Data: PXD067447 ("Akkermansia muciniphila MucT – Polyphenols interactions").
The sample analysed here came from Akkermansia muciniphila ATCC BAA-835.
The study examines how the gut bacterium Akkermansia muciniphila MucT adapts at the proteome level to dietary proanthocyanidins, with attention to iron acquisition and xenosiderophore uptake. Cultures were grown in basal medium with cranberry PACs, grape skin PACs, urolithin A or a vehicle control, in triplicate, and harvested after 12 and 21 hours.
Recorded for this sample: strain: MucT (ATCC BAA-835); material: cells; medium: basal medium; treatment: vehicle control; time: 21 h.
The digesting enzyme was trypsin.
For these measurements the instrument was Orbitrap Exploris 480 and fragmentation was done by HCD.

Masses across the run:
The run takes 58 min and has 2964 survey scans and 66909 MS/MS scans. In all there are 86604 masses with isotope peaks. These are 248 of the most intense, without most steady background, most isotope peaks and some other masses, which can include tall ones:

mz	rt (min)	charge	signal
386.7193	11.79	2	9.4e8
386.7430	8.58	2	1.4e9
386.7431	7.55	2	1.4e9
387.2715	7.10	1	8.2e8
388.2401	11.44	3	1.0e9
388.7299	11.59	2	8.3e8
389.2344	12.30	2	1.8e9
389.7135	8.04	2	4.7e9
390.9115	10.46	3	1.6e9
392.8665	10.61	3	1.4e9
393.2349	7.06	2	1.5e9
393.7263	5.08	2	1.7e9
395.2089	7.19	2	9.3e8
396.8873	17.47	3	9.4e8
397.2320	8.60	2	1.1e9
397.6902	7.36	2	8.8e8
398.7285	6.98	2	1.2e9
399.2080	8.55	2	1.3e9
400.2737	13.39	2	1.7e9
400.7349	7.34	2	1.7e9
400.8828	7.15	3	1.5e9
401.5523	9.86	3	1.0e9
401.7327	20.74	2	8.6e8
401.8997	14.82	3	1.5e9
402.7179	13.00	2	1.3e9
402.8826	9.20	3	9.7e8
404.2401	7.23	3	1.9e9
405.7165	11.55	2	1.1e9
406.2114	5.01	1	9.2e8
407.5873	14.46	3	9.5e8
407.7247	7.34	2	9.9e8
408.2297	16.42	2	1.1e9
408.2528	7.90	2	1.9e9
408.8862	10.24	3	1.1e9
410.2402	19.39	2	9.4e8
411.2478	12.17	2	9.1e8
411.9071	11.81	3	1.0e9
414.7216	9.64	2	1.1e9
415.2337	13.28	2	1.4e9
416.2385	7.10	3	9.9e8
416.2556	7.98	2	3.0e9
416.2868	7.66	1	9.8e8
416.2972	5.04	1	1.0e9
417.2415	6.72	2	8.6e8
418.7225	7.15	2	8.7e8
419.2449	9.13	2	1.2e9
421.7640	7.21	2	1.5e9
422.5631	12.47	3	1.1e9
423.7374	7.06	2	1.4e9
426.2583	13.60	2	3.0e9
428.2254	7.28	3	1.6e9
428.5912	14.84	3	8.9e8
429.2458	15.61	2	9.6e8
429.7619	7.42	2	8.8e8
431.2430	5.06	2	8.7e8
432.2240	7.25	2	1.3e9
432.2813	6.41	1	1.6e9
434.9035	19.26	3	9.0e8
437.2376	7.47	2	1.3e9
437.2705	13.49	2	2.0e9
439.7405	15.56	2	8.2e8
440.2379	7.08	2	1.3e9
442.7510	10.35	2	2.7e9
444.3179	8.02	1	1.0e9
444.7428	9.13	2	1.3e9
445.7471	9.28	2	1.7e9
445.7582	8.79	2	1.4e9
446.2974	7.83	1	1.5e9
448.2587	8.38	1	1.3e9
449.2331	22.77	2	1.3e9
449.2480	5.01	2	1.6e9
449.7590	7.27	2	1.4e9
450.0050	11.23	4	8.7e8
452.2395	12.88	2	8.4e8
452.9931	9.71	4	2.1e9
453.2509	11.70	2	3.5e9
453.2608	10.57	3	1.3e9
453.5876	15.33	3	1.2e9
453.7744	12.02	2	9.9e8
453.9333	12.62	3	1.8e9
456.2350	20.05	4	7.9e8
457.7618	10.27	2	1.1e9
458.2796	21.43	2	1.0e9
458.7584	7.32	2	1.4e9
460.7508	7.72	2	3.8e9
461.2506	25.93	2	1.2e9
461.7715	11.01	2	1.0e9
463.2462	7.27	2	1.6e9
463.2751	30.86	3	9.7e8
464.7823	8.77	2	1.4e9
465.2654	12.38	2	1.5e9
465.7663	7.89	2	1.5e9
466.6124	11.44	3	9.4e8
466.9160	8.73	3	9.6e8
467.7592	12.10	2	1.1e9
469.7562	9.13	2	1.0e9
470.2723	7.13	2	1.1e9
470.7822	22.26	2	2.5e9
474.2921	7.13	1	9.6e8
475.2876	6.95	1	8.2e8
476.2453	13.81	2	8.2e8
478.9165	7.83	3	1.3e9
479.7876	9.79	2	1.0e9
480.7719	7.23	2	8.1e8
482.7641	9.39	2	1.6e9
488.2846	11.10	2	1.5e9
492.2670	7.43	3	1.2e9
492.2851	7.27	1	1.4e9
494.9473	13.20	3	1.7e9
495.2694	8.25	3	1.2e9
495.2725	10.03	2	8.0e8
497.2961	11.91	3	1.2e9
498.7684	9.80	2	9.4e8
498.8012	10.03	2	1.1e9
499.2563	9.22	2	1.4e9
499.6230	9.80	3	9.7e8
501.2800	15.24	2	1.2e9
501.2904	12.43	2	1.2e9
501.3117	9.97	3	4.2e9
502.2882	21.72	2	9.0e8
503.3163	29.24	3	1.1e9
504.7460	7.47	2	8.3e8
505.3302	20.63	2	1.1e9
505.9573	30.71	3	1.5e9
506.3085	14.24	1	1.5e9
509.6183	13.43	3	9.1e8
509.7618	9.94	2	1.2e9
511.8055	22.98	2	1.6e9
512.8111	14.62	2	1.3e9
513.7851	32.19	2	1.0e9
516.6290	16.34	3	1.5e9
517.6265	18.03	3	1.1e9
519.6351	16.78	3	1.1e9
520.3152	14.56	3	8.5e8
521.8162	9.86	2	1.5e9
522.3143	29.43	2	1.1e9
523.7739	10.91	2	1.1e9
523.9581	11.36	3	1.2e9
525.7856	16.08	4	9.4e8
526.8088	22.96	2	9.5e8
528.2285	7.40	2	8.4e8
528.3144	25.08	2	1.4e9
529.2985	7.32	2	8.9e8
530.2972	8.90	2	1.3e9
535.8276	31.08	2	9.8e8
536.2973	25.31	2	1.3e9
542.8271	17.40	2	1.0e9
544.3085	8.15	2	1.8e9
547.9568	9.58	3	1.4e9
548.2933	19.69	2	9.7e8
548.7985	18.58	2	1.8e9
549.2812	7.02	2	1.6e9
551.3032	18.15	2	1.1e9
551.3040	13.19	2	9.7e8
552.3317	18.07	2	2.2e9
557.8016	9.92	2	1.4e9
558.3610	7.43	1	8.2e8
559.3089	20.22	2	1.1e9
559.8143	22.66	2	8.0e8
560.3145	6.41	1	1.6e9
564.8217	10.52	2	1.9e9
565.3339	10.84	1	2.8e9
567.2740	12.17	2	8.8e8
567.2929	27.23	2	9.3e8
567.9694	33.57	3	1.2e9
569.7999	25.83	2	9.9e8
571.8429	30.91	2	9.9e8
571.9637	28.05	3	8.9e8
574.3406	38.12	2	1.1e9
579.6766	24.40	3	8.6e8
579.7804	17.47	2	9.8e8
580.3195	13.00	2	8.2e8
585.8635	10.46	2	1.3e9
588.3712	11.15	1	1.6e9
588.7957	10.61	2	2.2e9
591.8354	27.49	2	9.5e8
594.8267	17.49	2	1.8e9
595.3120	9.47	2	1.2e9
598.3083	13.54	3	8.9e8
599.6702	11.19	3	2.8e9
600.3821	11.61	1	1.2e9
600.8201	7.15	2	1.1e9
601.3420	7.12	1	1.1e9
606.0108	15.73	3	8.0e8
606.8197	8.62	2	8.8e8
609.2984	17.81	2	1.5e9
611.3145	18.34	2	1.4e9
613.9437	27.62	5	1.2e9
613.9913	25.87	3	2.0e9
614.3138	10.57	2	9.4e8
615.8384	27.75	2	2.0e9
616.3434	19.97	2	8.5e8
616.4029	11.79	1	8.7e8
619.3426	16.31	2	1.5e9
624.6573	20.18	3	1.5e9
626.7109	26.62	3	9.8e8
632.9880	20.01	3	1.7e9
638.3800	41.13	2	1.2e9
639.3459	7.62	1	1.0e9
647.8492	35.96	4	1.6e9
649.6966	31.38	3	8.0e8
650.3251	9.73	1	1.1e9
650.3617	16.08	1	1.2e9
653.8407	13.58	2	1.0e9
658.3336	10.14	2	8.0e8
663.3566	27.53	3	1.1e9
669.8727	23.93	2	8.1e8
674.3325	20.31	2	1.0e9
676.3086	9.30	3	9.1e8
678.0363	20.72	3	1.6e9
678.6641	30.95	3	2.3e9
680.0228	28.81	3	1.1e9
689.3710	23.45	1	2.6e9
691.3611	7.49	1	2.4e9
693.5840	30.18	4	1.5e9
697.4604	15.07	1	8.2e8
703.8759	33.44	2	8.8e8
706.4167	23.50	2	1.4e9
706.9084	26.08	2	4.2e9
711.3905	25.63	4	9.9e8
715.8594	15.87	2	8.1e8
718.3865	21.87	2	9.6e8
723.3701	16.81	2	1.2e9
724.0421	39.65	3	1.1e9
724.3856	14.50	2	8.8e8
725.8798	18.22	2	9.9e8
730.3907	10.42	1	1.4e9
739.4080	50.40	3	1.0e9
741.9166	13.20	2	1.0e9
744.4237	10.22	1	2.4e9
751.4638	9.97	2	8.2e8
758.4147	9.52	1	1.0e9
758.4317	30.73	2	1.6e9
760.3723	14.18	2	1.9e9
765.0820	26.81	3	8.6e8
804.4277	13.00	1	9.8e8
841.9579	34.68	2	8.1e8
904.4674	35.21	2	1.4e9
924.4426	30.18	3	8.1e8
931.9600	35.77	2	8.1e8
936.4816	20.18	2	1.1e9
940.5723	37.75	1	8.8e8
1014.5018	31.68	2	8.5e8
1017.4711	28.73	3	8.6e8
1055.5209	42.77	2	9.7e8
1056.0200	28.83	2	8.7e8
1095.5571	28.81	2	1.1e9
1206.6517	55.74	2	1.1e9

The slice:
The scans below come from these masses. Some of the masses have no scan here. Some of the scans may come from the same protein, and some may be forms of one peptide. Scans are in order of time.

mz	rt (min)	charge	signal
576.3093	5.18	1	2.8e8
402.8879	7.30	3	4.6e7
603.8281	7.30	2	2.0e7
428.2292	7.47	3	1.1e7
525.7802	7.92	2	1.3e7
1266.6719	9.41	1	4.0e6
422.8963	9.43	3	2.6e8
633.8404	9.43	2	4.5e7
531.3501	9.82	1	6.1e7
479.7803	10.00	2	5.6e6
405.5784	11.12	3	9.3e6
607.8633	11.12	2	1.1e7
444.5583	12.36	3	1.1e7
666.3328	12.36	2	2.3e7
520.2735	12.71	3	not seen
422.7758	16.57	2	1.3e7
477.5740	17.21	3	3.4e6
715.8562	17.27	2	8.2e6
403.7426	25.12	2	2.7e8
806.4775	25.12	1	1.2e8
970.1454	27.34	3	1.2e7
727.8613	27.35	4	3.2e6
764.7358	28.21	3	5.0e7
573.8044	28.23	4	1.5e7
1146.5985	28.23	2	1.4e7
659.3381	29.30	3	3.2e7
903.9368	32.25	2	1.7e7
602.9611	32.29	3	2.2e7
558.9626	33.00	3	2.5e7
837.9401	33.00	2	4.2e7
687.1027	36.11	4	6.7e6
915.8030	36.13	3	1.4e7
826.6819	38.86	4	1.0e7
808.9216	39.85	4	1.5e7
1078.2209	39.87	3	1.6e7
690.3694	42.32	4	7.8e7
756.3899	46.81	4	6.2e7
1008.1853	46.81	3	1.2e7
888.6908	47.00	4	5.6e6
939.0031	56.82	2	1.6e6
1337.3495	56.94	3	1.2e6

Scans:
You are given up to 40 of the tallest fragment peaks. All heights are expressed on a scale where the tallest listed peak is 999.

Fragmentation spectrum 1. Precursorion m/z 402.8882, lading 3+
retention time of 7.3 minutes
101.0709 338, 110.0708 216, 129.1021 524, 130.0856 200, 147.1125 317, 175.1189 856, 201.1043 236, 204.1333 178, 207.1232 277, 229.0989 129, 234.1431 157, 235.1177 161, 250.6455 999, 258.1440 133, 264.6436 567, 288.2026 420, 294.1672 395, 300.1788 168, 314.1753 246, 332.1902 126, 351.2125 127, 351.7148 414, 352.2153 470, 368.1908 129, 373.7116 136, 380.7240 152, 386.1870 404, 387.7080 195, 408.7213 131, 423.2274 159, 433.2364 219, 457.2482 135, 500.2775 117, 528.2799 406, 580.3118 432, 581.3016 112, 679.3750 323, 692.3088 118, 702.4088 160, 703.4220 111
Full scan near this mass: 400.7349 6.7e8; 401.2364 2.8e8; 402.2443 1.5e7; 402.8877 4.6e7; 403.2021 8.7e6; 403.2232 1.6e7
Ions assigned:
264.6436: b4++
129.1021: y1-H2O
580.3118: y5
528.2799: b4
294.1672: b2
101.0709: imm(Q)
679.3750: y6
147.1125: y1
314.1753: b5++
433.2364: y4
110.0708: imm(H)
130.0856: y1-NH3
387.7080: b6++
423.2274: b7++
234.1431: y2
457.2482: y8++
408.7213: y7++
Sequence: RHPHVFAQSK (prob. 0.99)

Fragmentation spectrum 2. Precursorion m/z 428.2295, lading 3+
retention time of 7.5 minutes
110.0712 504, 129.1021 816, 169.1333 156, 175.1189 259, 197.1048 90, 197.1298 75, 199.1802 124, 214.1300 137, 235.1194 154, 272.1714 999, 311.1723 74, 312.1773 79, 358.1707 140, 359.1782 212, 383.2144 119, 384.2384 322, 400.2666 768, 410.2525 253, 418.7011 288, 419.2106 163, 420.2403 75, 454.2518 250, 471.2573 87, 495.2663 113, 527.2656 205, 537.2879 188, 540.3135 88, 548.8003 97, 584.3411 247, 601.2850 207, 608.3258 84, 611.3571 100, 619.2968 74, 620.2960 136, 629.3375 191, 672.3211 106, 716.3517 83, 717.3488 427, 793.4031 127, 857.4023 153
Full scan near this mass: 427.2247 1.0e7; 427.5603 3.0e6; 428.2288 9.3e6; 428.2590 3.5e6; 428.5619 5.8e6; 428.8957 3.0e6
Ions assigned:
110.0712: imm(H)
175.1189: y1
454.2518: y4
601.2850: y5
527.2656: y10++
537.2879: y5-CH4SO
857.4023: y8
793.4031: y8-CH4SO
383.2144: y3
495.2663: y10-CH4SO++
672.3211: y6
540.3135: b5
608.3258: y6-CH4SO
312.1773: y2
311.1723: PVN internal
Sequence: KTPVNAAM[Oxidation]AAHR (prob. 0.99)

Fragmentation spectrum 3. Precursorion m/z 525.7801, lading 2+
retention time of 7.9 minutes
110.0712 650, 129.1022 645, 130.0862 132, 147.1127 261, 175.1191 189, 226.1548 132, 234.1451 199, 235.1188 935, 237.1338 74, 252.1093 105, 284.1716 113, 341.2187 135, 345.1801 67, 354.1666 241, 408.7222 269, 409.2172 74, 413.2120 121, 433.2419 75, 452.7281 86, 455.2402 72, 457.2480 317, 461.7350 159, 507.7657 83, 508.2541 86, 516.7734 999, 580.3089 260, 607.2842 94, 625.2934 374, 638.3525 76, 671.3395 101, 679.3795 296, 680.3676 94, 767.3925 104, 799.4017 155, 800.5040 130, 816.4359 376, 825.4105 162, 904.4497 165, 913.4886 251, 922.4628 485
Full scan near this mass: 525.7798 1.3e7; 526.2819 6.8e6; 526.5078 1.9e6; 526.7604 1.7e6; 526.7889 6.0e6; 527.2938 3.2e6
Compared with scan 1, this peptide measures about 156.10 Da lighter. Shared peaks include scan 1's y1, y2, y4, y5, y6, y7++ and y8++. Shifted by that mass, divided by the ion's charge: scan 1's b7++ to 345.1801 (b6++ here).
Ions assigned:
516.7734: parent-H2O++
235.1188: b2
110.0712: imm(H)
129.1022: y1-H2O
816.4359: y7
457.2480: y8++
679.3795: y6
408.7222: y7++
147.1127: y1
580.3089: y5
913.4886: y8
354.1666: b3-H2O
234.1451: y2
904.4497: b8
799.4017: b7-H2O
130.0862: y1-NH3
671.3395: b6-H2O
452.7281: b8++
433.2419: y4
237.1338: HV internal
455.2402: HVFA internal
345.1801: b6++
Sequence: HPHVFAQSK (prob. 0.99)

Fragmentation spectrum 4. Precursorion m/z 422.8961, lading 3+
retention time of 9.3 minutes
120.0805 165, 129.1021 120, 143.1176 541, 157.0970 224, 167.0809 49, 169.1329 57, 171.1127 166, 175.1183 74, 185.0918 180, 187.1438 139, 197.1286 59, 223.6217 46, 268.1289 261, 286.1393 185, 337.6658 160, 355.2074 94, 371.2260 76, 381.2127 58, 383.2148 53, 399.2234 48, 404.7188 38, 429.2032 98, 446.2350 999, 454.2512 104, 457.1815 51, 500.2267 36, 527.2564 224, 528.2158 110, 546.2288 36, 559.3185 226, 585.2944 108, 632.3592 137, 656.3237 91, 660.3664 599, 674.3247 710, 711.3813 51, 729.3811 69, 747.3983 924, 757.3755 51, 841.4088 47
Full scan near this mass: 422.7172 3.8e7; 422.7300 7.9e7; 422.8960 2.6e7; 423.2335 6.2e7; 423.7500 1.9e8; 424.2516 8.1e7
Relative to scan 2, the neutral mass is about 16.00 Da lighter. The peaks in common include scan 2's y1, y3 and y4. Moved by the same mass: that scan's y5 to 585.2944, y6 to 656.3237, y8 to 841.4088.
Ions assigned:
585.2944: y5
454.2512: y4
656.3237: y6
175.1183: y1
383.2148: y3
841.4088: y8
Sequence: KTPVNAAMAAHR (prob. 0.90)

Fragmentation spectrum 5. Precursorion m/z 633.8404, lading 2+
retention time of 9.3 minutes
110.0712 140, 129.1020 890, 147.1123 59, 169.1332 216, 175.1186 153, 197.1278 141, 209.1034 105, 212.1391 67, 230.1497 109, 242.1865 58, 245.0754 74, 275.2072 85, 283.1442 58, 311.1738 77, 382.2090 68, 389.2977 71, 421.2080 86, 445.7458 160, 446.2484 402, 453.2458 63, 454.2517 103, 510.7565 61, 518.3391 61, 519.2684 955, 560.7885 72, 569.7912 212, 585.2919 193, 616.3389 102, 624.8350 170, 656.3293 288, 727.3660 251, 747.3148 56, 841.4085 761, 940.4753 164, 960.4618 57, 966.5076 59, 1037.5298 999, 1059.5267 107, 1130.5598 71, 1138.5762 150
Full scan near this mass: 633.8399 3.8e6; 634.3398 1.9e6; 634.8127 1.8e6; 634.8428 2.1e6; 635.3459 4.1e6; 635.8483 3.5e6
Same neutral mass as scan 4, in a different charge state and at about the same time. The peaks in common include that scan's y1, y4, y5, y6 and y8.
Ions assigned:
1037.5298: y10
519.2684: y10++
841.4085: y8
656.3293: y6
727.3660: y7
169.1332: PV-CO internal
569.7912: y11++
585.2919: y5
624.8350: parent-H2O++
940.4753: y9
175.1186: y1
1138.5762: y11
197.1278: PV internal
110.0712: imm(H)
230.1497: b2
209.1034: AH internal
454.2517: y4
421.2080: y8++
311.1738: PVN internal
560.7885: y11-H2O++
382.2090: PVNA internal
212.1391: b2-H2O
453.2458: PVNAA internal
510.7565: y10-NH3++
Sequence: KTPVNAAMAAHR (prob. 0.99)

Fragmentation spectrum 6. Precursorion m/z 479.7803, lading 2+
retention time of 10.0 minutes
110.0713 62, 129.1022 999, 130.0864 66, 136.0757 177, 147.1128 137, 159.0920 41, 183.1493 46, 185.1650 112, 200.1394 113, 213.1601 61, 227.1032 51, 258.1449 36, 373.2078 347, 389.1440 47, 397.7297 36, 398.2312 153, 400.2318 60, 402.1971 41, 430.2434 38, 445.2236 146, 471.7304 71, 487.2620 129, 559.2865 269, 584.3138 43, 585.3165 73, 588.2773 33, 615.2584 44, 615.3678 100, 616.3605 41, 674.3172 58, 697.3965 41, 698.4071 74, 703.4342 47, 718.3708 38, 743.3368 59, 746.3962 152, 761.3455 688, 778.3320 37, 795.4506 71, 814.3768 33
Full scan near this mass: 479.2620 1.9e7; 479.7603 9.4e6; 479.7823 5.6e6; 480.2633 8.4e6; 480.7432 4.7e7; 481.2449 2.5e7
Ions assigned:
746.3962: y7
487.2620: y5
185.1650: a2
615.3678: y6
213.1601: b2
400.2318: y4
430.2434: y8++
Sequence: VLMKSPAGR (prob. 0.90)
Looks chimeric with: AKSDWPEK/2 at m/z 480.74, with y1 147.1128, b2 200.1394, y3 373.2078, b4 402.1971, y4 559.2865, b5 588.2773, y5 674.3172, y6 761.3455, b7 814.3768

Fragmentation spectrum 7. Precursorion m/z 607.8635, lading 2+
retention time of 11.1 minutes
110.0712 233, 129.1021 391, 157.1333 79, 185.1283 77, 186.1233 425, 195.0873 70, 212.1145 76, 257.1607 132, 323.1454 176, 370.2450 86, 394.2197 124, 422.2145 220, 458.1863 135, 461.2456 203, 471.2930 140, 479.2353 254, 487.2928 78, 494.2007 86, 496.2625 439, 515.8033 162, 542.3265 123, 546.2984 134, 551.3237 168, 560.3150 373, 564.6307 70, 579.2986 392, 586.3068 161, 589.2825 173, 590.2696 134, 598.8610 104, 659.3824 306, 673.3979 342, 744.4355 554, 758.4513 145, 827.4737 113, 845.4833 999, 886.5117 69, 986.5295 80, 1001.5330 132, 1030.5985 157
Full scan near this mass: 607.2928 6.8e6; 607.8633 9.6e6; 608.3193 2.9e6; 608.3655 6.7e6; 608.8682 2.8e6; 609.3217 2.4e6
Ions assigned:
845.4833: y9
744.4355: y8
186.1233: GK internal
560.3150: y6
673.3979: y7
461.2456: y5
551.3237: y12++
515.8033: y11++
1030.5985: y11
471.2930: b5
257.1607: AGK internal
542.3265: b6
827.4737: y9-H2O
598.8610: parent-H2O++
370.2450: b4
157.1333: a2
487.2928: y10++
185.1283: b2
Sequence: LAGKTAIVTGAGR (prob. 0.99)

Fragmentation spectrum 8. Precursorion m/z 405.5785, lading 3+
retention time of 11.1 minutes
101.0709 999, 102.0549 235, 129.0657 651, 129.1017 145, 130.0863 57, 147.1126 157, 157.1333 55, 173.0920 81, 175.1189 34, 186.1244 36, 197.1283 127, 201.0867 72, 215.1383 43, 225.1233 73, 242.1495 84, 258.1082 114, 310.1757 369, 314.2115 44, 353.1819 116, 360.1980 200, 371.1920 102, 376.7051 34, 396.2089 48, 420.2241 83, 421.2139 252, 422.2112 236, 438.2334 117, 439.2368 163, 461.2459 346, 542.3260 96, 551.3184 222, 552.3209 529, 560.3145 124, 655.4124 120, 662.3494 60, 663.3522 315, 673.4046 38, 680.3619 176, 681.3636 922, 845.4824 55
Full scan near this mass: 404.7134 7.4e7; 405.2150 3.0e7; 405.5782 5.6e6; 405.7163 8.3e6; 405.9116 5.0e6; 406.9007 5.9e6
Same neutral mass as scan 7, in a different charge state and at about the same time. Shared peaks include scan 7's b6, y5, y6, y7, y9 and y12++.
Ions assigned:
461.2459: y5
551.3184: y12++
360.1980: y4
560.3145: y6
655.4124: b7
542.3260: b6
242.1495: b3
157.1333: a2
845.4824: y9
673.4046: y7
175.1189: y1
Sequence: LAGKTAIVTGAGR (prob. 0.99)

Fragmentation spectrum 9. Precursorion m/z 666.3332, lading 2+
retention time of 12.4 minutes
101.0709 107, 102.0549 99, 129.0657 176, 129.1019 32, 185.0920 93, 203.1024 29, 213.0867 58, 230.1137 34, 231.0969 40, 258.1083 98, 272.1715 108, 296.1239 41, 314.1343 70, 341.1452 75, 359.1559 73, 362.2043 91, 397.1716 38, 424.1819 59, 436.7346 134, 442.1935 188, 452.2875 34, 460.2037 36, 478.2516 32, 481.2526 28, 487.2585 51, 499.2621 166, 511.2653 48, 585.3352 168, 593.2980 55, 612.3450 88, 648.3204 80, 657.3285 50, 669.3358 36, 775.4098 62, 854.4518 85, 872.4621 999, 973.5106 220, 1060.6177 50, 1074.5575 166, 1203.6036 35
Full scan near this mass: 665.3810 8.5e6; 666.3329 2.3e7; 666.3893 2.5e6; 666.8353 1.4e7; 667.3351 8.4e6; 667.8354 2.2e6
Ions assigned:
872.4621: y8
973.5106: y9
442.1935: b5-H2O
129.0657: b2
499.2621: y5
1074.5575: y10
436.7346: y8++
101.0709: a2
102.0549: imm(E)
258.1083: b3
185.0920: TT-H2O internal
362.2043: y4
612.3450: y6
854.4518: y8-H2O
341.1452: b4-H2O
359.1559: b4
775.4098: y7
213.0867: ET-H2O internal
593.2980: y11-H2O++
487.2585: y9++
657.3285: parent-H2O++
511.2653: PYLH internal
231.0969: ET internal
669.3358: PYLHGT internal
460.2037: b5
1203.6036: y11
230.1137: a3
129.1019: y1-H2O
478.2516: y9-H2O++
203.1024: TT internal
481.2526: y5-H2O
Sequence: GAETTPYLHGTGK (prob. 0.99)

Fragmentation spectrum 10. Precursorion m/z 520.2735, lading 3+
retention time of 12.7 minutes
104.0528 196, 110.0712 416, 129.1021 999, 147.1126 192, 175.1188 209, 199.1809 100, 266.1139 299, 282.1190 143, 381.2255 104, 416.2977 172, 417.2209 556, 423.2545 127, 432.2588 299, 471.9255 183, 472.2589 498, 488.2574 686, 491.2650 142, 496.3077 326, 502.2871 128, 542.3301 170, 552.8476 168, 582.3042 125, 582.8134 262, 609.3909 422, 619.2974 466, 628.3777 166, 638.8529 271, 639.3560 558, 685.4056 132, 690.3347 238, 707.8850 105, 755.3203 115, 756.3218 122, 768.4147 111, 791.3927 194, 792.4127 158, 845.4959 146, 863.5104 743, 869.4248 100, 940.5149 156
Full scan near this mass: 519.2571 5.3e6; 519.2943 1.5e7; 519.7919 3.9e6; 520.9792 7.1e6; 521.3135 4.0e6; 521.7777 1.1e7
Ions assigned:
129.1021: b2++
488.2574: y5
417.2209: y4
619.2974: y6
690.3347: y7
175.1188: y1
104.0528: imm(M)
542.3301: b5
940.5149: b9
Sequence: KKGIDPETAMAGANR (prob. 0.99)

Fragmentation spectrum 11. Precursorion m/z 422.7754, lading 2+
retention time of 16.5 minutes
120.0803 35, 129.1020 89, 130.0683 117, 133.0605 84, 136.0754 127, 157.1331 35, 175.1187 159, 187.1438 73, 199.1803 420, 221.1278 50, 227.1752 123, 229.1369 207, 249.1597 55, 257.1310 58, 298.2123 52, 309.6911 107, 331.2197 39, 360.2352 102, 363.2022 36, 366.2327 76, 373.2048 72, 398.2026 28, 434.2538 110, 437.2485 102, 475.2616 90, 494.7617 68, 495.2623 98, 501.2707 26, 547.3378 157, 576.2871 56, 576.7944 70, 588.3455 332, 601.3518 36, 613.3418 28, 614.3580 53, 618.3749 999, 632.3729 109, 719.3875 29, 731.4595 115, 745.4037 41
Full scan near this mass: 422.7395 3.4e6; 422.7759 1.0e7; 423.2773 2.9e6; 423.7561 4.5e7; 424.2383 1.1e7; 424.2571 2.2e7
Ions assigned:
618.3749: y5
199.1803: a2
175.1187: y1
547.3378: y4
227.1752: b2
731.4595: y6
434.2538: y3
309.6911: y5++
366.2327: y6++
298.2123: b3
601.3518: y5-NH3
Sequence: LIAIMKR (prob. 0.99)

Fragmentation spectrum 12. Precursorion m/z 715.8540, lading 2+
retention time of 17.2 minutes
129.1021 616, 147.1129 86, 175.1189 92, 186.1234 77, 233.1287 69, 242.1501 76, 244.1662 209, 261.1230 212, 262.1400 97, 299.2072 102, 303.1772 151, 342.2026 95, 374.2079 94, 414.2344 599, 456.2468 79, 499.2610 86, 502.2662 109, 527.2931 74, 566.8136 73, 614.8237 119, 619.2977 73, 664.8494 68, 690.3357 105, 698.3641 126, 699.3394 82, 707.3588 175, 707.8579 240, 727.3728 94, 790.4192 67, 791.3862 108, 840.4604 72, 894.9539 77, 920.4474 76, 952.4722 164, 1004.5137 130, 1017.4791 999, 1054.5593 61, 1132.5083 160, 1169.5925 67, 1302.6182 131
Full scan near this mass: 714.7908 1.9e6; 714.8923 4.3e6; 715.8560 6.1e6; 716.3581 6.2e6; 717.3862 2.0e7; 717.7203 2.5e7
Compared with scan 10, the neutral mass is about 128.11 Da lighter. Recurring here: that scan's y1, y6 and y7. Shifted by that mass: scan 10's b5 to 414.2344 (b4 here).
Ions assigned:
1017.4791: y10
414.2344: b4
1132.5083: y11
1302.6182: y13
791.3862: y8
690.3357: y7
299.2072: b3
175.1189: y1
186.1234: b2
619.2977: y6
Sequence: KGIDPETAMAGANR (prob. 0.99)

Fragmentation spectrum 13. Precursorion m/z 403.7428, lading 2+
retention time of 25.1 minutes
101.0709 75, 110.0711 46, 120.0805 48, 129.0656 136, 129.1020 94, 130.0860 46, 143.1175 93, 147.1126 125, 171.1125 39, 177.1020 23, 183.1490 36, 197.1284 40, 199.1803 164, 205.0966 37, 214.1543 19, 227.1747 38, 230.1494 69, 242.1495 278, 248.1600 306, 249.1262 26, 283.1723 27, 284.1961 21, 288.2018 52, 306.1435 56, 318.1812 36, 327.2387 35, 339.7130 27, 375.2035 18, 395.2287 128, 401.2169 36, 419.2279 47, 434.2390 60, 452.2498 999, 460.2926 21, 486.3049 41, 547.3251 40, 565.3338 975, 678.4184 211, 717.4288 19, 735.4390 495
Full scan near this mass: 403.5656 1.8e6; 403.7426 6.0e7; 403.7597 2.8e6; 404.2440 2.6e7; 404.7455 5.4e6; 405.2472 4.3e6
Ions assigned:
452.2498: y4
565.3338: y5
735.4390: y7
248.1600: y2
242.1495: b3
678.4184: y6
199.1803: LI-CO internal
129.0656: b2
395.2287: y3
147.1126: y1
129.1020: y1-H2O
143.1175: GL-CO internal
101.0709: a2
230.1494: y2-H2O
434.2390: y4-H2O
306.1435: GFT internal
120.0805: imm(F)
419.2279: IGFT internal
130.0860: y1-NH3
547.3251: y5-H2O
171.1125: GL internal
227.1747: LI internal
205.0966: GF internal
318.1812: IGF internal
283.1723: y5++
339.7130: y6++
177.1020: GF-CO internal
284.1961: GLI internal
214.1543: a3
717.4288: y7-H2O
Sequence: AGLIGFTK (prob. 0.99)

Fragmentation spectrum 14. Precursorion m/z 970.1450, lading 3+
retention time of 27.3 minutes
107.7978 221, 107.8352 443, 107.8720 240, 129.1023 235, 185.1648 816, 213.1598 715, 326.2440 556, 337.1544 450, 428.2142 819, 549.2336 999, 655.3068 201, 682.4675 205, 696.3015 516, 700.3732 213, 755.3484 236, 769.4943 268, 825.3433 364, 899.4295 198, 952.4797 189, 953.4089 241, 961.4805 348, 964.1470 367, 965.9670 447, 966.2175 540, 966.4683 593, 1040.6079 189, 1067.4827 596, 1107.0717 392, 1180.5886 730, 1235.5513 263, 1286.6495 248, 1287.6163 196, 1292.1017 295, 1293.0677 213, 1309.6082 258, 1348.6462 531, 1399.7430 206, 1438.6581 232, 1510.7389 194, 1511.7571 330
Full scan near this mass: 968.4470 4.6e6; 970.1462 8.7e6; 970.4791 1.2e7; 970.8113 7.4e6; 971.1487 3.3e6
Ions assigned:
549.2336: y5
185.1648: a2
213.1598: b2
1067.4827: y9
326.2440: b3
1348.6462: y25++
696.3015: y6
337.1544: y3
1107.0717: b21++
964.1470: parent-H2O+++
825.3433: y7
1292.1017: y24++
769.4943: b7
1235.5513: y23++
1309.6082: y11
1286.6495: b24++
755.3484: y13++
129.1023: y1-H2O
1438.6581: y12
700.3732: b14++
1399.7430: b14
682.4675: b6
655.3068: y11++
899.4295: y25+++
1040.6079: b10
Sequence: VILISRSPSSC[Propionamide]GGAAEEINKEFPDSCK (prob. 0.70)

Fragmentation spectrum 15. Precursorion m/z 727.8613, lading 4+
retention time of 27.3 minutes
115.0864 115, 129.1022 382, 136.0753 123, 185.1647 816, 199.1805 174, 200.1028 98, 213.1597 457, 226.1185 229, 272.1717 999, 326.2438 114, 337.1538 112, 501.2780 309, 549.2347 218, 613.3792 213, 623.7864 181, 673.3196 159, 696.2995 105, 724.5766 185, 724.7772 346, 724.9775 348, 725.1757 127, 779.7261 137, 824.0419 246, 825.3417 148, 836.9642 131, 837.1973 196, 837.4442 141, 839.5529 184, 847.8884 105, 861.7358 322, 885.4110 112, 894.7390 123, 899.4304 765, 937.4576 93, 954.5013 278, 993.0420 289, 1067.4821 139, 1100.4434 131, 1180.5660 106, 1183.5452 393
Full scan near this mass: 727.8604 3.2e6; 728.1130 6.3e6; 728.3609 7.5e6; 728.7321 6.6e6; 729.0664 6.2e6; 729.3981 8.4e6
Ions assigned:
185.1647: a2
899.4304: y25+++
213.1597: b2
129.1022: y1-H2O
861.7358: y24+++
824.0419: y23+++
549.2347: y5
825.3417: y7
1067.4821: y9
326.2438: b3
337.1538: y3
1180.5660: y10
696.2995: y6
847.8884: y16++
200.1028: GAA internal
Sequence: VILISRSPSSC[Propionamide]GGAAEEINKEFPDSCK (prob. 0.35)

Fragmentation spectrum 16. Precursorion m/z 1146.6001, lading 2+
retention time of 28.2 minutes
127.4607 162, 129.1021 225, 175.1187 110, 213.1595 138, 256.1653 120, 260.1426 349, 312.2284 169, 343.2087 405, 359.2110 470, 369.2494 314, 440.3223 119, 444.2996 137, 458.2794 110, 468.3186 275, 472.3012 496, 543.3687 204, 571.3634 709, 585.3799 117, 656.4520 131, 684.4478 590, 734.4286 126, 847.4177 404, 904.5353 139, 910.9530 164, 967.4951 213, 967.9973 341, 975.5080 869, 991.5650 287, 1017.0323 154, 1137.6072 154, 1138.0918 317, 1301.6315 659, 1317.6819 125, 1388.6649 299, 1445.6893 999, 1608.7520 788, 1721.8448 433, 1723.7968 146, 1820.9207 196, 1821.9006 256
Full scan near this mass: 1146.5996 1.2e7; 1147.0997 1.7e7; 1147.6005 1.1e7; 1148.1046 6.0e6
Ions assigned:
1445.6893: y13
975.5080: y8
1608.7520: y14
571.3634: b5
1301.6315: y11
684.4478: b6
359.2110: b3
1721.8448: y15
343.2087: y3
847.4177: y7
260.1426: b2
967.9973: y17++ iso1
1138.0918: parent-NH3++
1388.6649: y12
991.5650: b9
967.4951: y17++
543.3687: a5
312.2284: VIV internal
910.9530: y16++
1017.0323: y18++
904.5353: b8
213.1595: VI internal
656.4520: a6
1317.6819: b12
440.3223: KVIV internal
175.1187: y1
Sequence: MKVIVIYGSPNDKPFMEPAR (prob. 0.99)

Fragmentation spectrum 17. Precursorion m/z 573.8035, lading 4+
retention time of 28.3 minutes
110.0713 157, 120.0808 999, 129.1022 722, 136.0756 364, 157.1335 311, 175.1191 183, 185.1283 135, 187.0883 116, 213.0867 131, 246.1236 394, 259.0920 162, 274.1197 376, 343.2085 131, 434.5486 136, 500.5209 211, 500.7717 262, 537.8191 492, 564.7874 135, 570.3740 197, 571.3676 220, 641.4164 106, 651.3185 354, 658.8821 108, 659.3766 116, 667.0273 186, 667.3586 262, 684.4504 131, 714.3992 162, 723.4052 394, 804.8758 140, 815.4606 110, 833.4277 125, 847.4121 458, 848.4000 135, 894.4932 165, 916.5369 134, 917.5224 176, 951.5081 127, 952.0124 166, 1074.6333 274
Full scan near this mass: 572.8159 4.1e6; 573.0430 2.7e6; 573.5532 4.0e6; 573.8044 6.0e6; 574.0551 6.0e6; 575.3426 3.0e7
Same neutral mass as scan 16, at another charge and at about the same time. The peaks in common include that scan's b5, b6, y1, y3 and y7.
Ions assigned:
120.0808: imm(F)
847.4121: y7
136.0756: imm(Y)
651.3185: y11++
571.3676: b5
175.1191: y1
804.8758: y14++
434.5486: y11+++
684.4504: b6
343.2085: y3
Sequence: MKVIVIYGSPNDKPFMEPAR (prob. 0.90)

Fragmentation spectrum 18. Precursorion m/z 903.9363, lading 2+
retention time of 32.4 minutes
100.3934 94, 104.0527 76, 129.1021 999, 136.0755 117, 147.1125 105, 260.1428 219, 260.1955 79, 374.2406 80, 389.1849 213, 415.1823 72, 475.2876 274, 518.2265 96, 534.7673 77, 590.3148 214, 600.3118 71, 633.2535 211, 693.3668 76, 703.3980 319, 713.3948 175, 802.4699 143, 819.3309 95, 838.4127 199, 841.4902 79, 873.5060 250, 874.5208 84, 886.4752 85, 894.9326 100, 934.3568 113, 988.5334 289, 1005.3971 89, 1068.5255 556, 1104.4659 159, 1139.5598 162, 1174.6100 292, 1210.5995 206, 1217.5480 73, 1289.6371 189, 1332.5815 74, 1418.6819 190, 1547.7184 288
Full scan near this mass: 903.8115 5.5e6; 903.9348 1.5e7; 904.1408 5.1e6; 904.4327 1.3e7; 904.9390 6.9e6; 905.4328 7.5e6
Ions assigned:
129.1021: y1-H2O
703.3980: y6
1174.6100: y10
988.5334: y9
1547.7184: y13
475.2876: y4
873.5060: y8
260.1428: b2
590.3148: y5
389.1849: b3
633.2535: b5
838.4127: y14++
1418.6819: y12
1289.6371: y11
1104.4659: b9
802.4699: y7
934.3568: b7
147.1125: y1
894.9326: parent-H2O++
518.2265: b4
819.3309: b6
1005.3971: b8
374.2406: y3
260.1955: y2
104.0527: imm(M)
1332.5815: b11
1217.5480: b10
Sequence: MKEEDWDAVLDTNLK (prob. 0.99)
Looks chimeric with: AGRTDVLKVMNEAIAAPAQMSPNAPR/3 at m/z 903.47, with b6 600.3118, b7 713.3948, b8 841.4902, y10 1068.5255, y11 1139.5598, y12 1210.5995

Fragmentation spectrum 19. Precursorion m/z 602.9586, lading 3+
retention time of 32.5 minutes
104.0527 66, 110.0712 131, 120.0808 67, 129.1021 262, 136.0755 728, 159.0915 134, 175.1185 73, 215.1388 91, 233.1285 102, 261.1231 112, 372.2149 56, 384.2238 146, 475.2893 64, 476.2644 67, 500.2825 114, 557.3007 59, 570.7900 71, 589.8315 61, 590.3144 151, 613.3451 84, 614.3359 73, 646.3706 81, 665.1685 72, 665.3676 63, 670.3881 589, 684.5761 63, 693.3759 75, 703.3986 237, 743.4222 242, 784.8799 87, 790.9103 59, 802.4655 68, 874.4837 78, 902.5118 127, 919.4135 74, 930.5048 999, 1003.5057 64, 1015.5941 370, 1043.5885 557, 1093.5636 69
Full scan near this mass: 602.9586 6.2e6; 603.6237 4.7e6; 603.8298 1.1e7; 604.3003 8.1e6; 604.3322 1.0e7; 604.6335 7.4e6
Same neutral mass as scan 18, at another charge and at about the same time. The peaks in common include scan 18's y4, y5, y6 and y7.
Ions assigned:
129.1021: y1-H2O
703.3986: y6
590.3144: y5
159.0915: imm(W)
802.4655: y7
104.0527: imm(M)
475.2893: y4
Sequence: MKEEDWDAVLDTNLK (prob. 0.90)

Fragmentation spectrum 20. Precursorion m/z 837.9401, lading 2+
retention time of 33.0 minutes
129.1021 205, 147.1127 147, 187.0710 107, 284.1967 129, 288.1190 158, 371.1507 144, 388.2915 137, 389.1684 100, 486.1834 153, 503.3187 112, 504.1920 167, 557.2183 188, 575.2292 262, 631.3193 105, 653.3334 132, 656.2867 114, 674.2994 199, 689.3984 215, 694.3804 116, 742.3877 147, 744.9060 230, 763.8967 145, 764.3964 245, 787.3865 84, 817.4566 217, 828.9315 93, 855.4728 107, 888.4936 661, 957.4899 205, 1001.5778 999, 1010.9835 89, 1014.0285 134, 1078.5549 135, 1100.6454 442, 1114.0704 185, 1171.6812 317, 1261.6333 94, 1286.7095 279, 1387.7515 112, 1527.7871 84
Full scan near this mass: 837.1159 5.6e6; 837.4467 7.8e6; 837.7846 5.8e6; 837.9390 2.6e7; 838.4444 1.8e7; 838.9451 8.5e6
Ions assigned:
1001.5778: y8
888.4936: y7
1100.6454: y9
1171.6812: y10
1286.7095: y11
575.2292: b6
744.9060: y13++
817.4566: y6
689.3984: y5
129.1021: y1-H2O
674.2994: b7
557.2183: b6-H2O
504.1920: b5
288.1190: b3
486.1834: b5-H2O
147.1127: y1
388.2915: y3
284.1967: AVL internal
694.3804: y12++
656.2867: b7-H2O
503.3187: y4
1387.7515: y12
187.0710: b2
389.1684: b4
828.9315: parent-H2O++
787.3865: b8
Sequence: ADTTDAVLAQWDKIK (prob. 0.99)

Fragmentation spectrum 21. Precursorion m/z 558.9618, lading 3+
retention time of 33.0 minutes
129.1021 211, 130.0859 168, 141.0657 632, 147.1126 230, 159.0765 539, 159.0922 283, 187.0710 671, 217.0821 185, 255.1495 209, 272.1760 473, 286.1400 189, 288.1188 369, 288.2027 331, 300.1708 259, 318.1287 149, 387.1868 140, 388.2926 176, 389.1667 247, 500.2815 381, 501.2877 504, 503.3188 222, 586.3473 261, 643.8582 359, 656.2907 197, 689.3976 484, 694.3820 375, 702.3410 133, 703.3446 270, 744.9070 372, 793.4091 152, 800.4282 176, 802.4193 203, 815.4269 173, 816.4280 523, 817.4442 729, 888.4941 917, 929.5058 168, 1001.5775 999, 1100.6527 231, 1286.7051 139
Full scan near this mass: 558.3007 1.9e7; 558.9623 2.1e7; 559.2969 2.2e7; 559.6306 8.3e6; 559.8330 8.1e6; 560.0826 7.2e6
The same neutral mass as scan 20, at another charge and at about the same time. Shared peaks include scan 20's y4, y5, y7, y8, y9, y11, y12++ and y13++.
Ions assigned:
1001.5775: y8
888.4941: y7
187.0710: b2
159.0765: a2
501.2877: y8++
689.3976: y5
694.3820: y12++
744.9070: y13++
288.1188: b3
643.8582: y11++
159.0922: imm(W)
586.3473: y10++
389.1667: b4
1100.6527: y9
147.1126: y1
503.3188: y4
129.1021: y1-H2O
802.4193: y14++
656.2907: b7-H2O
286.1400: DAV internal
217.0821: DT internal
388.2926: y3
800.4282: y6-NH3
130.0859: y1-NH3
793.4091: y14-H2O++
318.1287: DTT internal
387.1868: TDAV internal
1286.7051: y11
Sequence: ADTTDAVLAQWDKIK (prob. 0.99)

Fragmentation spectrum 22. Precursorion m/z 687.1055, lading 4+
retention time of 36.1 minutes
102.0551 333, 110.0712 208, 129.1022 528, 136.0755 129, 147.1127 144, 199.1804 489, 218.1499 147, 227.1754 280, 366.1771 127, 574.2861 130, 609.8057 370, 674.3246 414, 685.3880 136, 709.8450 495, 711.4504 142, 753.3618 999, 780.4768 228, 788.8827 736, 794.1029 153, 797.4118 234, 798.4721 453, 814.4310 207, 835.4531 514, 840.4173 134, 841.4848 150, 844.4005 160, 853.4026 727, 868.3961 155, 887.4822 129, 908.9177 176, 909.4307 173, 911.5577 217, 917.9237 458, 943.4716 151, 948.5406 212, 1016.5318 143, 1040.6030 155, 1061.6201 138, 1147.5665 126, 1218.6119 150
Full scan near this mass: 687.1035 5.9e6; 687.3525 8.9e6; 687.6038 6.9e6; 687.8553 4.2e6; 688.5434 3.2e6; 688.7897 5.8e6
Ions assigned:
753.3618: y13++
788.8827: y14++
853.4026: y15++
129.1022: y1-H2O
709.8450: y12++
199.1804: a2
917.9237: y16++
798.4721: b8
674.3246: y11++
609.8057: y10++
102.0551: imm(E)
227.1754: b2
911.5577: b9
908.9177: y16-H2O++
844.4005: y15-H2O++
1040.6030: b10
1218.6119: y10
218.1499: y2
147.1127: y1
1016.5318: y8
840.4173: y23+++
574.2861: y9++
887.4822: y7
1147.5665: y9
Sequence: LLAKDGLSLEEASAEAMEARWQQAK (prob. 0.99)

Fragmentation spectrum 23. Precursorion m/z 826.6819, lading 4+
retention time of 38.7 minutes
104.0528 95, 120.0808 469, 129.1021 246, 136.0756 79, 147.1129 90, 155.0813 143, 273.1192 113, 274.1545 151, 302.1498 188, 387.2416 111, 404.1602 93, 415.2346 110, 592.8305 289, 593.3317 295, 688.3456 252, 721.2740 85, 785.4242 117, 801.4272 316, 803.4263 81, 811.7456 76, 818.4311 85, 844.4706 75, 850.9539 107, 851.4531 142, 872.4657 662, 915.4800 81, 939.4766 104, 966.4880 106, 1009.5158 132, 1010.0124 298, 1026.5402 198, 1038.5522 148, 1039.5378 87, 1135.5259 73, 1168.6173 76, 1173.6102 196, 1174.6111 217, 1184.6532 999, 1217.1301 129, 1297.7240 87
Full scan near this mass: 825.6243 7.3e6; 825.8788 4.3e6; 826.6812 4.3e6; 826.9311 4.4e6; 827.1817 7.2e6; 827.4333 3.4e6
Ions assigned:
1184.6532: y10
872.4657: b8
120.0808: imm(F)
801.4272: b7
1010.0124: y18++ iso1
593.3317: y10++ iso1
592.8305: y10++
688.3456: b6
129.1021: y1-H2O
1174.6111: b11 iso1
1026.5402: b10
1173.6102: b11
302.1498: PGF internal
155.0813: PG internal
851.4531: y15++ iso1
1009.5158: y18++
785.4242: y14++
273.1192: SNA internal
415.2346: PGFI internal
850.9539: y15++
939.4766: b26+++
104.0528: imm(M)
404.1602: MSNA internal
147.1129: y1
1297.7240: y11
915.4800: y16++
844.4706: a8
Sequence: KVTC[Propionamide]NAIAPGFISTEMSNAIPDNLKEEIVK (prob. 0.35)

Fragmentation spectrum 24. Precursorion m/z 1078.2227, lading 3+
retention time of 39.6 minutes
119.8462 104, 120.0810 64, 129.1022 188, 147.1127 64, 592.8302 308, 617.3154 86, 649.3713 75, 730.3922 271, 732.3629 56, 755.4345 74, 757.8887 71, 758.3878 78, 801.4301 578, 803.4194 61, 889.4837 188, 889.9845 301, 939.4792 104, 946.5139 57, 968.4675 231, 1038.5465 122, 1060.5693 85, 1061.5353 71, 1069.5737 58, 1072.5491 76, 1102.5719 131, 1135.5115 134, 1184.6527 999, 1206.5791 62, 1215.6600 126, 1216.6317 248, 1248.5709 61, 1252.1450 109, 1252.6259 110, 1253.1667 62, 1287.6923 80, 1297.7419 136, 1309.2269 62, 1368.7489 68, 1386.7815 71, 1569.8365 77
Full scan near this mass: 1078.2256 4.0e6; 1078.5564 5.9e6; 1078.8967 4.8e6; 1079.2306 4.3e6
Ions assigned:
1184.6527: y10
801.4301: b8
592.8302: y10++
730.3922: b7
1216.6317: y22++
968.4675: b19++
129.1022: y1-H2O
1297.7419: y11
1102.5719: b11
1215.6600: b12
1252.1450: y23++
617.3154: b6
758.3878: b15-NH3++
1569.8365: y14
1072.5491: parent-NH3+++
649.3713: y11++
757.8887: b15-H2O++
120.0810: imm(F)
147.1127: y1
Sequence: KVTCNAIAPGFISTEMSNAIPDNLKEEIVK (prob. 0.90)

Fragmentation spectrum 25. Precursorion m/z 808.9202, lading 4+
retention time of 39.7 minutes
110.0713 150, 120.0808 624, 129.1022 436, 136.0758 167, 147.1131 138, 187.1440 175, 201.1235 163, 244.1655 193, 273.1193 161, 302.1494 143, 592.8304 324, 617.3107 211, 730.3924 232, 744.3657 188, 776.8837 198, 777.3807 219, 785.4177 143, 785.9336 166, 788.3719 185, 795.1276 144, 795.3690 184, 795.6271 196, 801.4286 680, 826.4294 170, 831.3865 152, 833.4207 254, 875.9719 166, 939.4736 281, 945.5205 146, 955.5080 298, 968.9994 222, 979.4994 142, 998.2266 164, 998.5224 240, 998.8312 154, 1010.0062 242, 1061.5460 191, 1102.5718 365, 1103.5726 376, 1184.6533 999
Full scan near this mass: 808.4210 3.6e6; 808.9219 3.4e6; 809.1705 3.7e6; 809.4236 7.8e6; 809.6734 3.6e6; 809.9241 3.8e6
Same neutral mass as scan 24, in a different charge state and at about the same time. The peaks in common include that scan's b6, b7, b8, b11, y1, y10 and y10++.
Ions assigned:
1184.6533: y10
801.4286: b8
120.0808: imm(F)
129.1022: y1-H2O
1103.5726: b11 iso1
1102.5718: b11
592.8304: y10++
955.5080: b10
730.3924: b7
617.3107: b6
201.1235: VT internal
273.1193: SNA internal
302.1494: PGF internal
147.1131: y1
Sequence: KVTCNAIAPGFISTEMSNAIPDNLKEEIVK (prob. 0.90)

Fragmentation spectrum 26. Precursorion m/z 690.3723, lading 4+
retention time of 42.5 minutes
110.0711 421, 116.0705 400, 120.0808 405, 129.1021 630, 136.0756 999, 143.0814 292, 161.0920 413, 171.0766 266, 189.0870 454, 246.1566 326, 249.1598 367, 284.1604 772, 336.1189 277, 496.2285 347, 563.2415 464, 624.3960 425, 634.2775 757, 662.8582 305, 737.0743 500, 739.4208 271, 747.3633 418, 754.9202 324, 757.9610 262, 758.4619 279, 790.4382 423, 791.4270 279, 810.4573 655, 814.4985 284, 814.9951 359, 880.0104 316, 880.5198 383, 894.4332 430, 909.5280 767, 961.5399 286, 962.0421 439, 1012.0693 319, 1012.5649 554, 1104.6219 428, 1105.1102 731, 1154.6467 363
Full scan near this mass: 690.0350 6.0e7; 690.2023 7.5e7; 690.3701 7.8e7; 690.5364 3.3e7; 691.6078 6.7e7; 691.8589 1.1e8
Ions assigned:
634.2775: y6
563.2415: y5
894.4332: y8
790.4382: b15++
747.3633: y7
120.0808: imm(F)
246.1566: y2
754.9202: b14++
662.8582: b12++
Sequence: KIPLKEQGSVEDIAALTAFLASDDAR (prob. 0.90)

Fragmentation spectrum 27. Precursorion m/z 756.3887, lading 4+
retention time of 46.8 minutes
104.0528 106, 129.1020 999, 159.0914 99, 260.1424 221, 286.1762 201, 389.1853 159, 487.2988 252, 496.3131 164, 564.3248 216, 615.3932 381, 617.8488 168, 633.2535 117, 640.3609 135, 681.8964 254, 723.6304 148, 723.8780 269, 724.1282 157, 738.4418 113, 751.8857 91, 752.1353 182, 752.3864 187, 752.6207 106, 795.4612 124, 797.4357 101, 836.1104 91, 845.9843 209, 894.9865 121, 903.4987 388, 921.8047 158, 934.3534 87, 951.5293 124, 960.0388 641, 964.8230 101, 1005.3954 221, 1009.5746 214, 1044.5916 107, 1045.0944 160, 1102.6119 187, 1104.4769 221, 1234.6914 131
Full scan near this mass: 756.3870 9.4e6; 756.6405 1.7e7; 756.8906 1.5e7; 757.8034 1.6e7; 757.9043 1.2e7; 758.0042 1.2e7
Against scan 18, the neutral mass is about 1215.67 Da heavier. Recurring here: scan 18's b2, b3, b5, b7, b8 and b9.
Ions assigned:
960.0388: y17++
903.4987: y16++
615.3932: y5
723.8780: y25++++ iso1
681.8964: y12++
487.2988: y4
1104.4769: b9
1005.3954: b8
260.1424: b2
564.3248: y15+++
1009.5746: y18++
845.9843: y15++
752.3864: parent-NH3++++ iso1
1102.6119: y20++
752.1353: parent-NH3++++
617.8488: y11++
1045.0944: y19++
389.1853: b3
921.8047: y24+++
724.1282: y25++++ iso2
723.6304: y25++++
640.3609: y17+++
1234.6914: y11
951.5293: y17-NH3++
795.4612: y14++
894.9865: y16-NH3++
633.2535: b5
738.4418: y13++
104.0528: imm(M)
797.4357: y21+++
159.0914: imm(W)
751.8857: parent-H2O++++
934.3534: b7
Sequence: MKEEDWDAVLDTNLKSAFNTVKALQR (prob. 0.99)

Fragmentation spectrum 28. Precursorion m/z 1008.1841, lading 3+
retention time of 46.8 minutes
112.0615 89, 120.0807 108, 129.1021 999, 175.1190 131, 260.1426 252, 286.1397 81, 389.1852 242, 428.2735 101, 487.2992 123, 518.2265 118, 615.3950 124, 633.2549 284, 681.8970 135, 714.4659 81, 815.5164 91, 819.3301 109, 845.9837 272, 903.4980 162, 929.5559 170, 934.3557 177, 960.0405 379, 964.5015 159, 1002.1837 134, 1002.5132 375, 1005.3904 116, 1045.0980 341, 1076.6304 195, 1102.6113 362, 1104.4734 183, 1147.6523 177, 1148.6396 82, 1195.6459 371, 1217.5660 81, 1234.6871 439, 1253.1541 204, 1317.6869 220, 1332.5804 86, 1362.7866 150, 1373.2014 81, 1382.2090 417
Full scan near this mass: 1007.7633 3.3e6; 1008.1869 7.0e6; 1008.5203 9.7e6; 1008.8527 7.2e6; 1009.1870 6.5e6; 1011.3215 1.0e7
The same neutral mass as scan 27, in a different charge state and at about the same time. Shared peaks include scan 27's y5, y11, y12++, y15++, y16++, y17++, y19++ and y20++.
Ions assigned:
1234.6871: y11
1382.2090: y24++
960.0405: y17++
1002.5132: parent-NH3+++
1195.6459: y21++
1102.6113: y20++
1045.0980: y19++
633.2549: b5
845.9837: y15++
260.1426: b2
389.1852: b3
1317.6869: y23++
1253.1541: y22++
1076.6304: y9
1104.4734: b9
1147.6523: y10
934.3557: b7
929.5559: y8
903.4980: y16++
964.5015: y25+++
1362.7866: y12
681.8970: y12++
1002.1837: parent-H2O+++
175.1190: y1
615.3950: y5
487.2992: y4
518.2265: b4
1005.3904: b8
819.3301: b6
120.0807: imm(F)
815.5164: y7
1332.5804: b11
714.4659: y6
1217.5660: b10
286.1397: DAV internal
1373.2014: y24-H2O++
Sequence: MKEEDWDAVLDTNLKSAFNTVKALQR (prob. 0.99)

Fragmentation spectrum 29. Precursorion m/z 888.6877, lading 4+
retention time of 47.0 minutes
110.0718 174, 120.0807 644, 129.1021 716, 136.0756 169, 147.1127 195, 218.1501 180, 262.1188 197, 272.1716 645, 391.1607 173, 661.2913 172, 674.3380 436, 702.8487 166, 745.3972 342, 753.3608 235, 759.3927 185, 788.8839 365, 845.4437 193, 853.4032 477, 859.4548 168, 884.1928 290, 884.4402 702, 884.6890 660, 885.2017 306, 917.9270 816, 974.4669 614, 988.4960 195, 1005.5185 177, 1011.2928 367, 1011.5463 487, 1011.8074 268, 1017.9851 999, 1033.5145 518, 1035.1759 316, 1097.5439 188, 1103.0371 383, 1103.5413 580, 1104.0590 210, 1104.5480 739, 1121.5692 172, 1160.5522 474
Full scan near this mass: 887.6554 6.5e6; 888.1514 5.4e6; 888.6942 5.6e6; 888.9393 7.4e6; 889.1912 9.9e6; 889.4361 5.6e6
Relative to scan 22, this peptide measures about 806.33 Da heavier. The peaks in common include scan 22's y1, y2, y13++, y14++, y15++ and y16++. Moved by the same mass: that scan's b2 to 1033.5145 (b8 here).
Ions assigned:
1017.9851: y18++
917.9270: y16++
1104.5480: b9
129.1021: y1-H2O
884.4402: parent-NH3++++
884.6890: parent-NH3++++ iso1
120.0807: imm(F)
974.4669: y17++
1103.5413: b20++ iso1
1033.5145: b8
853.4032: y15++
1160.5522: y21++
674.3380: b11++
1103.0371: b20++
788.8839: y14++
884.1928: parent-H2O++++
753.3608: y13++
262.1188: b2
147.1127: y1
988.4960: b17++
1097.5439: y29+++
759.3927: b13++
218.1501: y2
1005.5185: a8
391.1607: b3
859.4548: b15++
702.8487: b12++
Sequence: FNEMERLLAKDGLSLEEASAEAMEARWQQAK (prob. 0.99)

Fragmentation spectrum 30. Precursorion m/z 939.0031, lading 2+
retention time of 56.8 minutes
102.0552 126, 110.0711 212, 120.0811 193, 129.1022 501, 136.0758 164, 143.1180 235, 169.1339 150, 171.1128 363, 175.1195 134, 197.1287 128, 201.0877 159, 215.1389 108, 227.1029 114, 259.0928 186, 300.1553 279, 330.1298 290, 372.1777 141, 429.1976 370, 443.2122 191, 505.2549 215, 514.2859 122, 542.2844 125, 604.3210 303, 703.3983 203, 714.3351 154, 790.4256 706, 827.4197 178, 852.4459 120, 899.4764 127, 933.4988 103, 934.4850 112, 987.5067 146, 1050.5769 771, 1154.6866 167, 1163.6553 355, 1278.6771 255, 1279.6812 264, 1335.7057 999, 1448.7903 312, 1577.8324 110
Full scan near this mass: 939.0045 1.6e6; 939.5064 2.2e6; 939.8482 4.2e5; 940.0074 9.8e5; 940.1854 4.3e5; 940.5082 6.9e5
Ions assigned:
1335.7057: y12
1050.5769: y9
790.4256: y7
429.1976: b4
171.1128: b2
1163.6553: y10
1448.7903: y13
604.3210: y5
330.1298: AEE internal
300.1553: b3
1279.6812: y11 iso1
1278.6771: y11
143.1180: a2
505.2549: y4
703.3983: y6
120.0811: imm(F)
443.2122: AEEL internal
259.0928: EE internal
827.4197: b8
201.0877: AE internal
714.3351: b7
372.1777: EEL internal
175.1195: y1
102.0552: imm(E)
542.2844: b5
514.2859: a5
1577.8324: y14
Sequence: VAEELGDLLFSVVNLCR (prob. 0.90)

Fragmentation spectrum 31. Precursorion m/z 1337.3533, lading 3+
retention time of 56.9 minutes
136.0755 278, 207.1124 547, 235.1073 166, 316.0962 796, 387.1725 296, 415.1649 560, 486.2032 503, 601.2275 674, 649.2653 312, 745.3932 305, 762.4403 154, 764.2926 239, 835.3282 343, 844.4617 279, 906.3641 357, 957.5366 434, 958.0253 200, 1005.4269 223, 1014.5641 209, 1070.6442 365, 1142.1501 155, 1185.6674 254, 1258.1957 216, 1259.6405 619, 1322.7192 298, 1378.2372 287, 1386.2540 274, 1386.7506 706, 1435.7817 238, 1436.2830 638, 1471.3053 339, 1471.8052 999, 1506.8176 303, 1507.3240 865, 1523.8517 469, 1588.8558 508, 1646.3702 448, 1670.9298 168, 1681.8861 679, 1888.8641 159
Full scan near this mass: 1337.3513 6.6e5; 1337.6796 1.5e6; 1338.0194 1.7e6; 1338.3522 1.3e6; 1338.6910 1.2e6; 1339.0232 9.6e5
Ions assigned:
1471.8052: y27++ iso1
1507.3240: y28++ iso1
316.0962: PCD internal
1386.7506: y25++ iso1
601.2275: PCDVAD internal
1436.2830: y26++ iso1
415.1649: PCDV internal
207.1124: a2
486.2032: PCDVA internal
1523.8517: y14
957.5366: y9
1070.6442: y10
835.3282: b8
1471.3053: y27++
649.2653: b6
745.3932: y7
1506.8176: y28++
844.4617: y8
136.0755: imm(Y)
1386.2540: y25++
1185.6674: y11
1435.7817: y26++
1670.9298: y15
235.1073: b2
762.4403: y14++
Sequence: AYPCDVADYAAVQETMAAILKDFPQIDILVNNAGITR (prob. 0.90)

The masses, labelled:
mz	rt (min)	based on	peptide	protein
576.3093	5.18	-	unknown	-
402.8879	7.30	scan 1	RHPHVFAQSK	MazG family protein (B2UPD1)
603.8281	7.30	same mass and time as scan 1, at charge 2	RHPHVFAQSK	MazG family protein (B2UPD1)
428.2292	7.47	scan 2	KTPVNAAM[Oxidation]AAHR	purE
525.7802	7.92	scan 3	HPHVFAQSK	MazG family protein (B2UPD1)
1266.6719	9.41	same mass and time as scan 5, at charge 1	KTPVNAAMAAHR	purE
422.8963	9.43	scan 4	KTPVNAAMAAHR	purE
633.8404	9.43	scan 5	KTPVNAAMAAHR	purE
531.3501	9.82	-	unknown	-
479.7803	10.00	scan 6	VLMKSPAGR	3-oxoacyl-[acyl-carrier-protein] reductase (B2UQT7)
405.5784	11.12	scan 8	LAGKTAIVTGAGR	3-oxoacyl-[acyl-carrier-protein] reductase (B2UQT7)
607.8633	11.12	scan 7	LAGKTAIVTGAGR	3-oxoacyl-[acyl-carrier-protein] reductase (B2UQT7)
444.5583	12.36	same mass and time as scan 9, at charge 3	GAETTPYLHGTGK	MazG family protein (B2UPD1)
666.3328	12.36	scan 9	GAETTPYLHGTGK	MazG family protein (B2UPD1)
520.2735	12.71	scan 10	KKGIDPETAMAGANR	MazG family protein (B2UPD1)
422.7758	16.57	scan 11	LIAIMKR	MazG family protein (B2UPD1)
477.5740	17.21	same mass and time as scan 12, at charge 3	KGIDPETAMAGANR	MazG family protein (B2UPD1)
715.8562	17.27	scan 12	KGIDPETAMAGANR	MazG family protein (B2UPD1)
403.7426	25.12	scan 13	AGLIGFTK	3-oxoacyl-[acyl-carrier-protein] reductase (B2UQT7)
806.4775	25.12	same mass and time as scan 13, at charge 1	AGLIGFTK	3-oxoacyl-[acyl-carrier-protein] reductase (B2UQT7)
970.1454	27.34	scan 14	VILISRSPSSC[Propionamide]GGAAEEINKEFPDSCK (uncertain)	3-oxoacyl-[acyl-carrier-protein] reductase (B2UQT7), if the peptide is right
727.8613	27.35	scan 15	VILISRSPSSC[Propionamide]GGAAEEINKEFPDSCK (only a guess)	3-oxoacyl-[acyl-carrier-protein] reductase (B2UQT7), if the peptide is right
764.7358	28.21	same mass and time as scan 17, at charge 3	MKVIVIYGSPNDKPFMEPAR	purE
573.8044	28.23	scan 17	MKVIVIYGSPNDKPFMEPAR	purE
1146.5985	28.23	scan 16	MKVIVIYGSPNDKPFMEPAR	purE
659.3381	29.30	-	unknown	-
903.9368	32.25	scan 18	MKEEDWDAVLDTNLK	3-oxoacyl-[acyl-carrier-protein] reductase (B2UQT7)
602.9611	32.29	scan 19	MKEEDWDAVLDTNLK	3-oxoacyl-[acyl-carrier-protein] reductase (B2UQT7)
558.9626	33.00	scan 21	ADTTDAVLAQWDKIK	MazG family protein (B2UPD1)
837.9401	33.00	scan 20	ADTTDAVLAQWDKIK	MazG family protein (B2UPD1)
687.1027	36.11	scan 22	LLAKDGLSLEEASAEAMEARWQQAK	MazG family protein (B2UPD1)
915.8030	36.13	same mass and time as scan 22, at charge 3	LLAKDGLSLEEASAEAMEARWQQAK	MazG family protein (B2UPD1)
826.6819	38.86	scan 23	KVTC[Propionamide]NAIAPGFISTEMSNAIPDNLKEEIVK (only a guess)	3-oxoacyl-[acyl-carrier-protein] reductase (B2UQT7), if the peptide is right
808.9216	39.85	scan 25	KVTCNAIAPGFISTEMSNAIPDNLKEEIVK	3-oxoacyl-[acyl-carrier-protein] reductase (B2UQT7)
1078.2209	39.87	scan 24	KVTCNAIAPGFISTEMSNAIPDNLKEEIVK	3-oxoacyl-[acyl-carrier-protein] reductase (B2UQT7)
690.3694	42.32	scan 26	KIPLKEQGSVEDIAALTAFLASDDAR	3-oxoacyl-[acyl-carrier-protein] reductase (B2UQT7)
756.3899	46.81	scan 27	MKEEDWDAVLDTNLKSAFNTVKALQR	3-oxoacyl-[acyl-carrier-protein] reductase (B2UQT7)
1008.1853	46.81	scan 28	MKEEDWDAVLDTNLKSAFNTVKALQR	3-oxoacyl-[acyl-carrier-protein] reductase (B2UQT7)
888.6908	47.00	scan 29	FNEMERLLAKDGLSLEEASAEAMEARWQQAK	MazG family protein (B2UPD1)
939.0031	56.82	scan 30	VAEELGDLLFSVVNLCR	MazG family protein (B2UPD1)
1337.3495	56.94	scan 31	AYPCDVADYAAVQETMAAILKDFPQIDILVNNAGITR	3-oxoacyl-[acyl-carrier-protein] reductase (B2UQT7)

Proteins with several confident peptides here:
- Scans 1, 3, 9, 10, 11, 12, 20, 21, 22, 29 and 30: 10 peptides of MazG family protein (Amuc_0571, B2UPD1). These scans cover residues 19-25, 106-130, 135-147, 199-230 and 236-266 of its 269 residues.
- Scans 2, 4, 5, 16 and 17: 2 peptides of N5-carboxyaminoimidazole ribonucleotide mutase (purE, B2ULR5). These scans cover residues 1-20 and 118-129 of its 136 residues.
- Scans 6, 7, 8, 13, 18, 19, 24, 25, 26, 27, 28 and 31: 8 peptides of 3-oxoacyl-[acyl-carrier-protein] reductase (Amuc_0994, B2UQT7). These scans cover residues 4-16, 60-96, 103-137, 161-168 and 178-233 of its 248 residues. Scans 14, 15 and 23 may belong here too.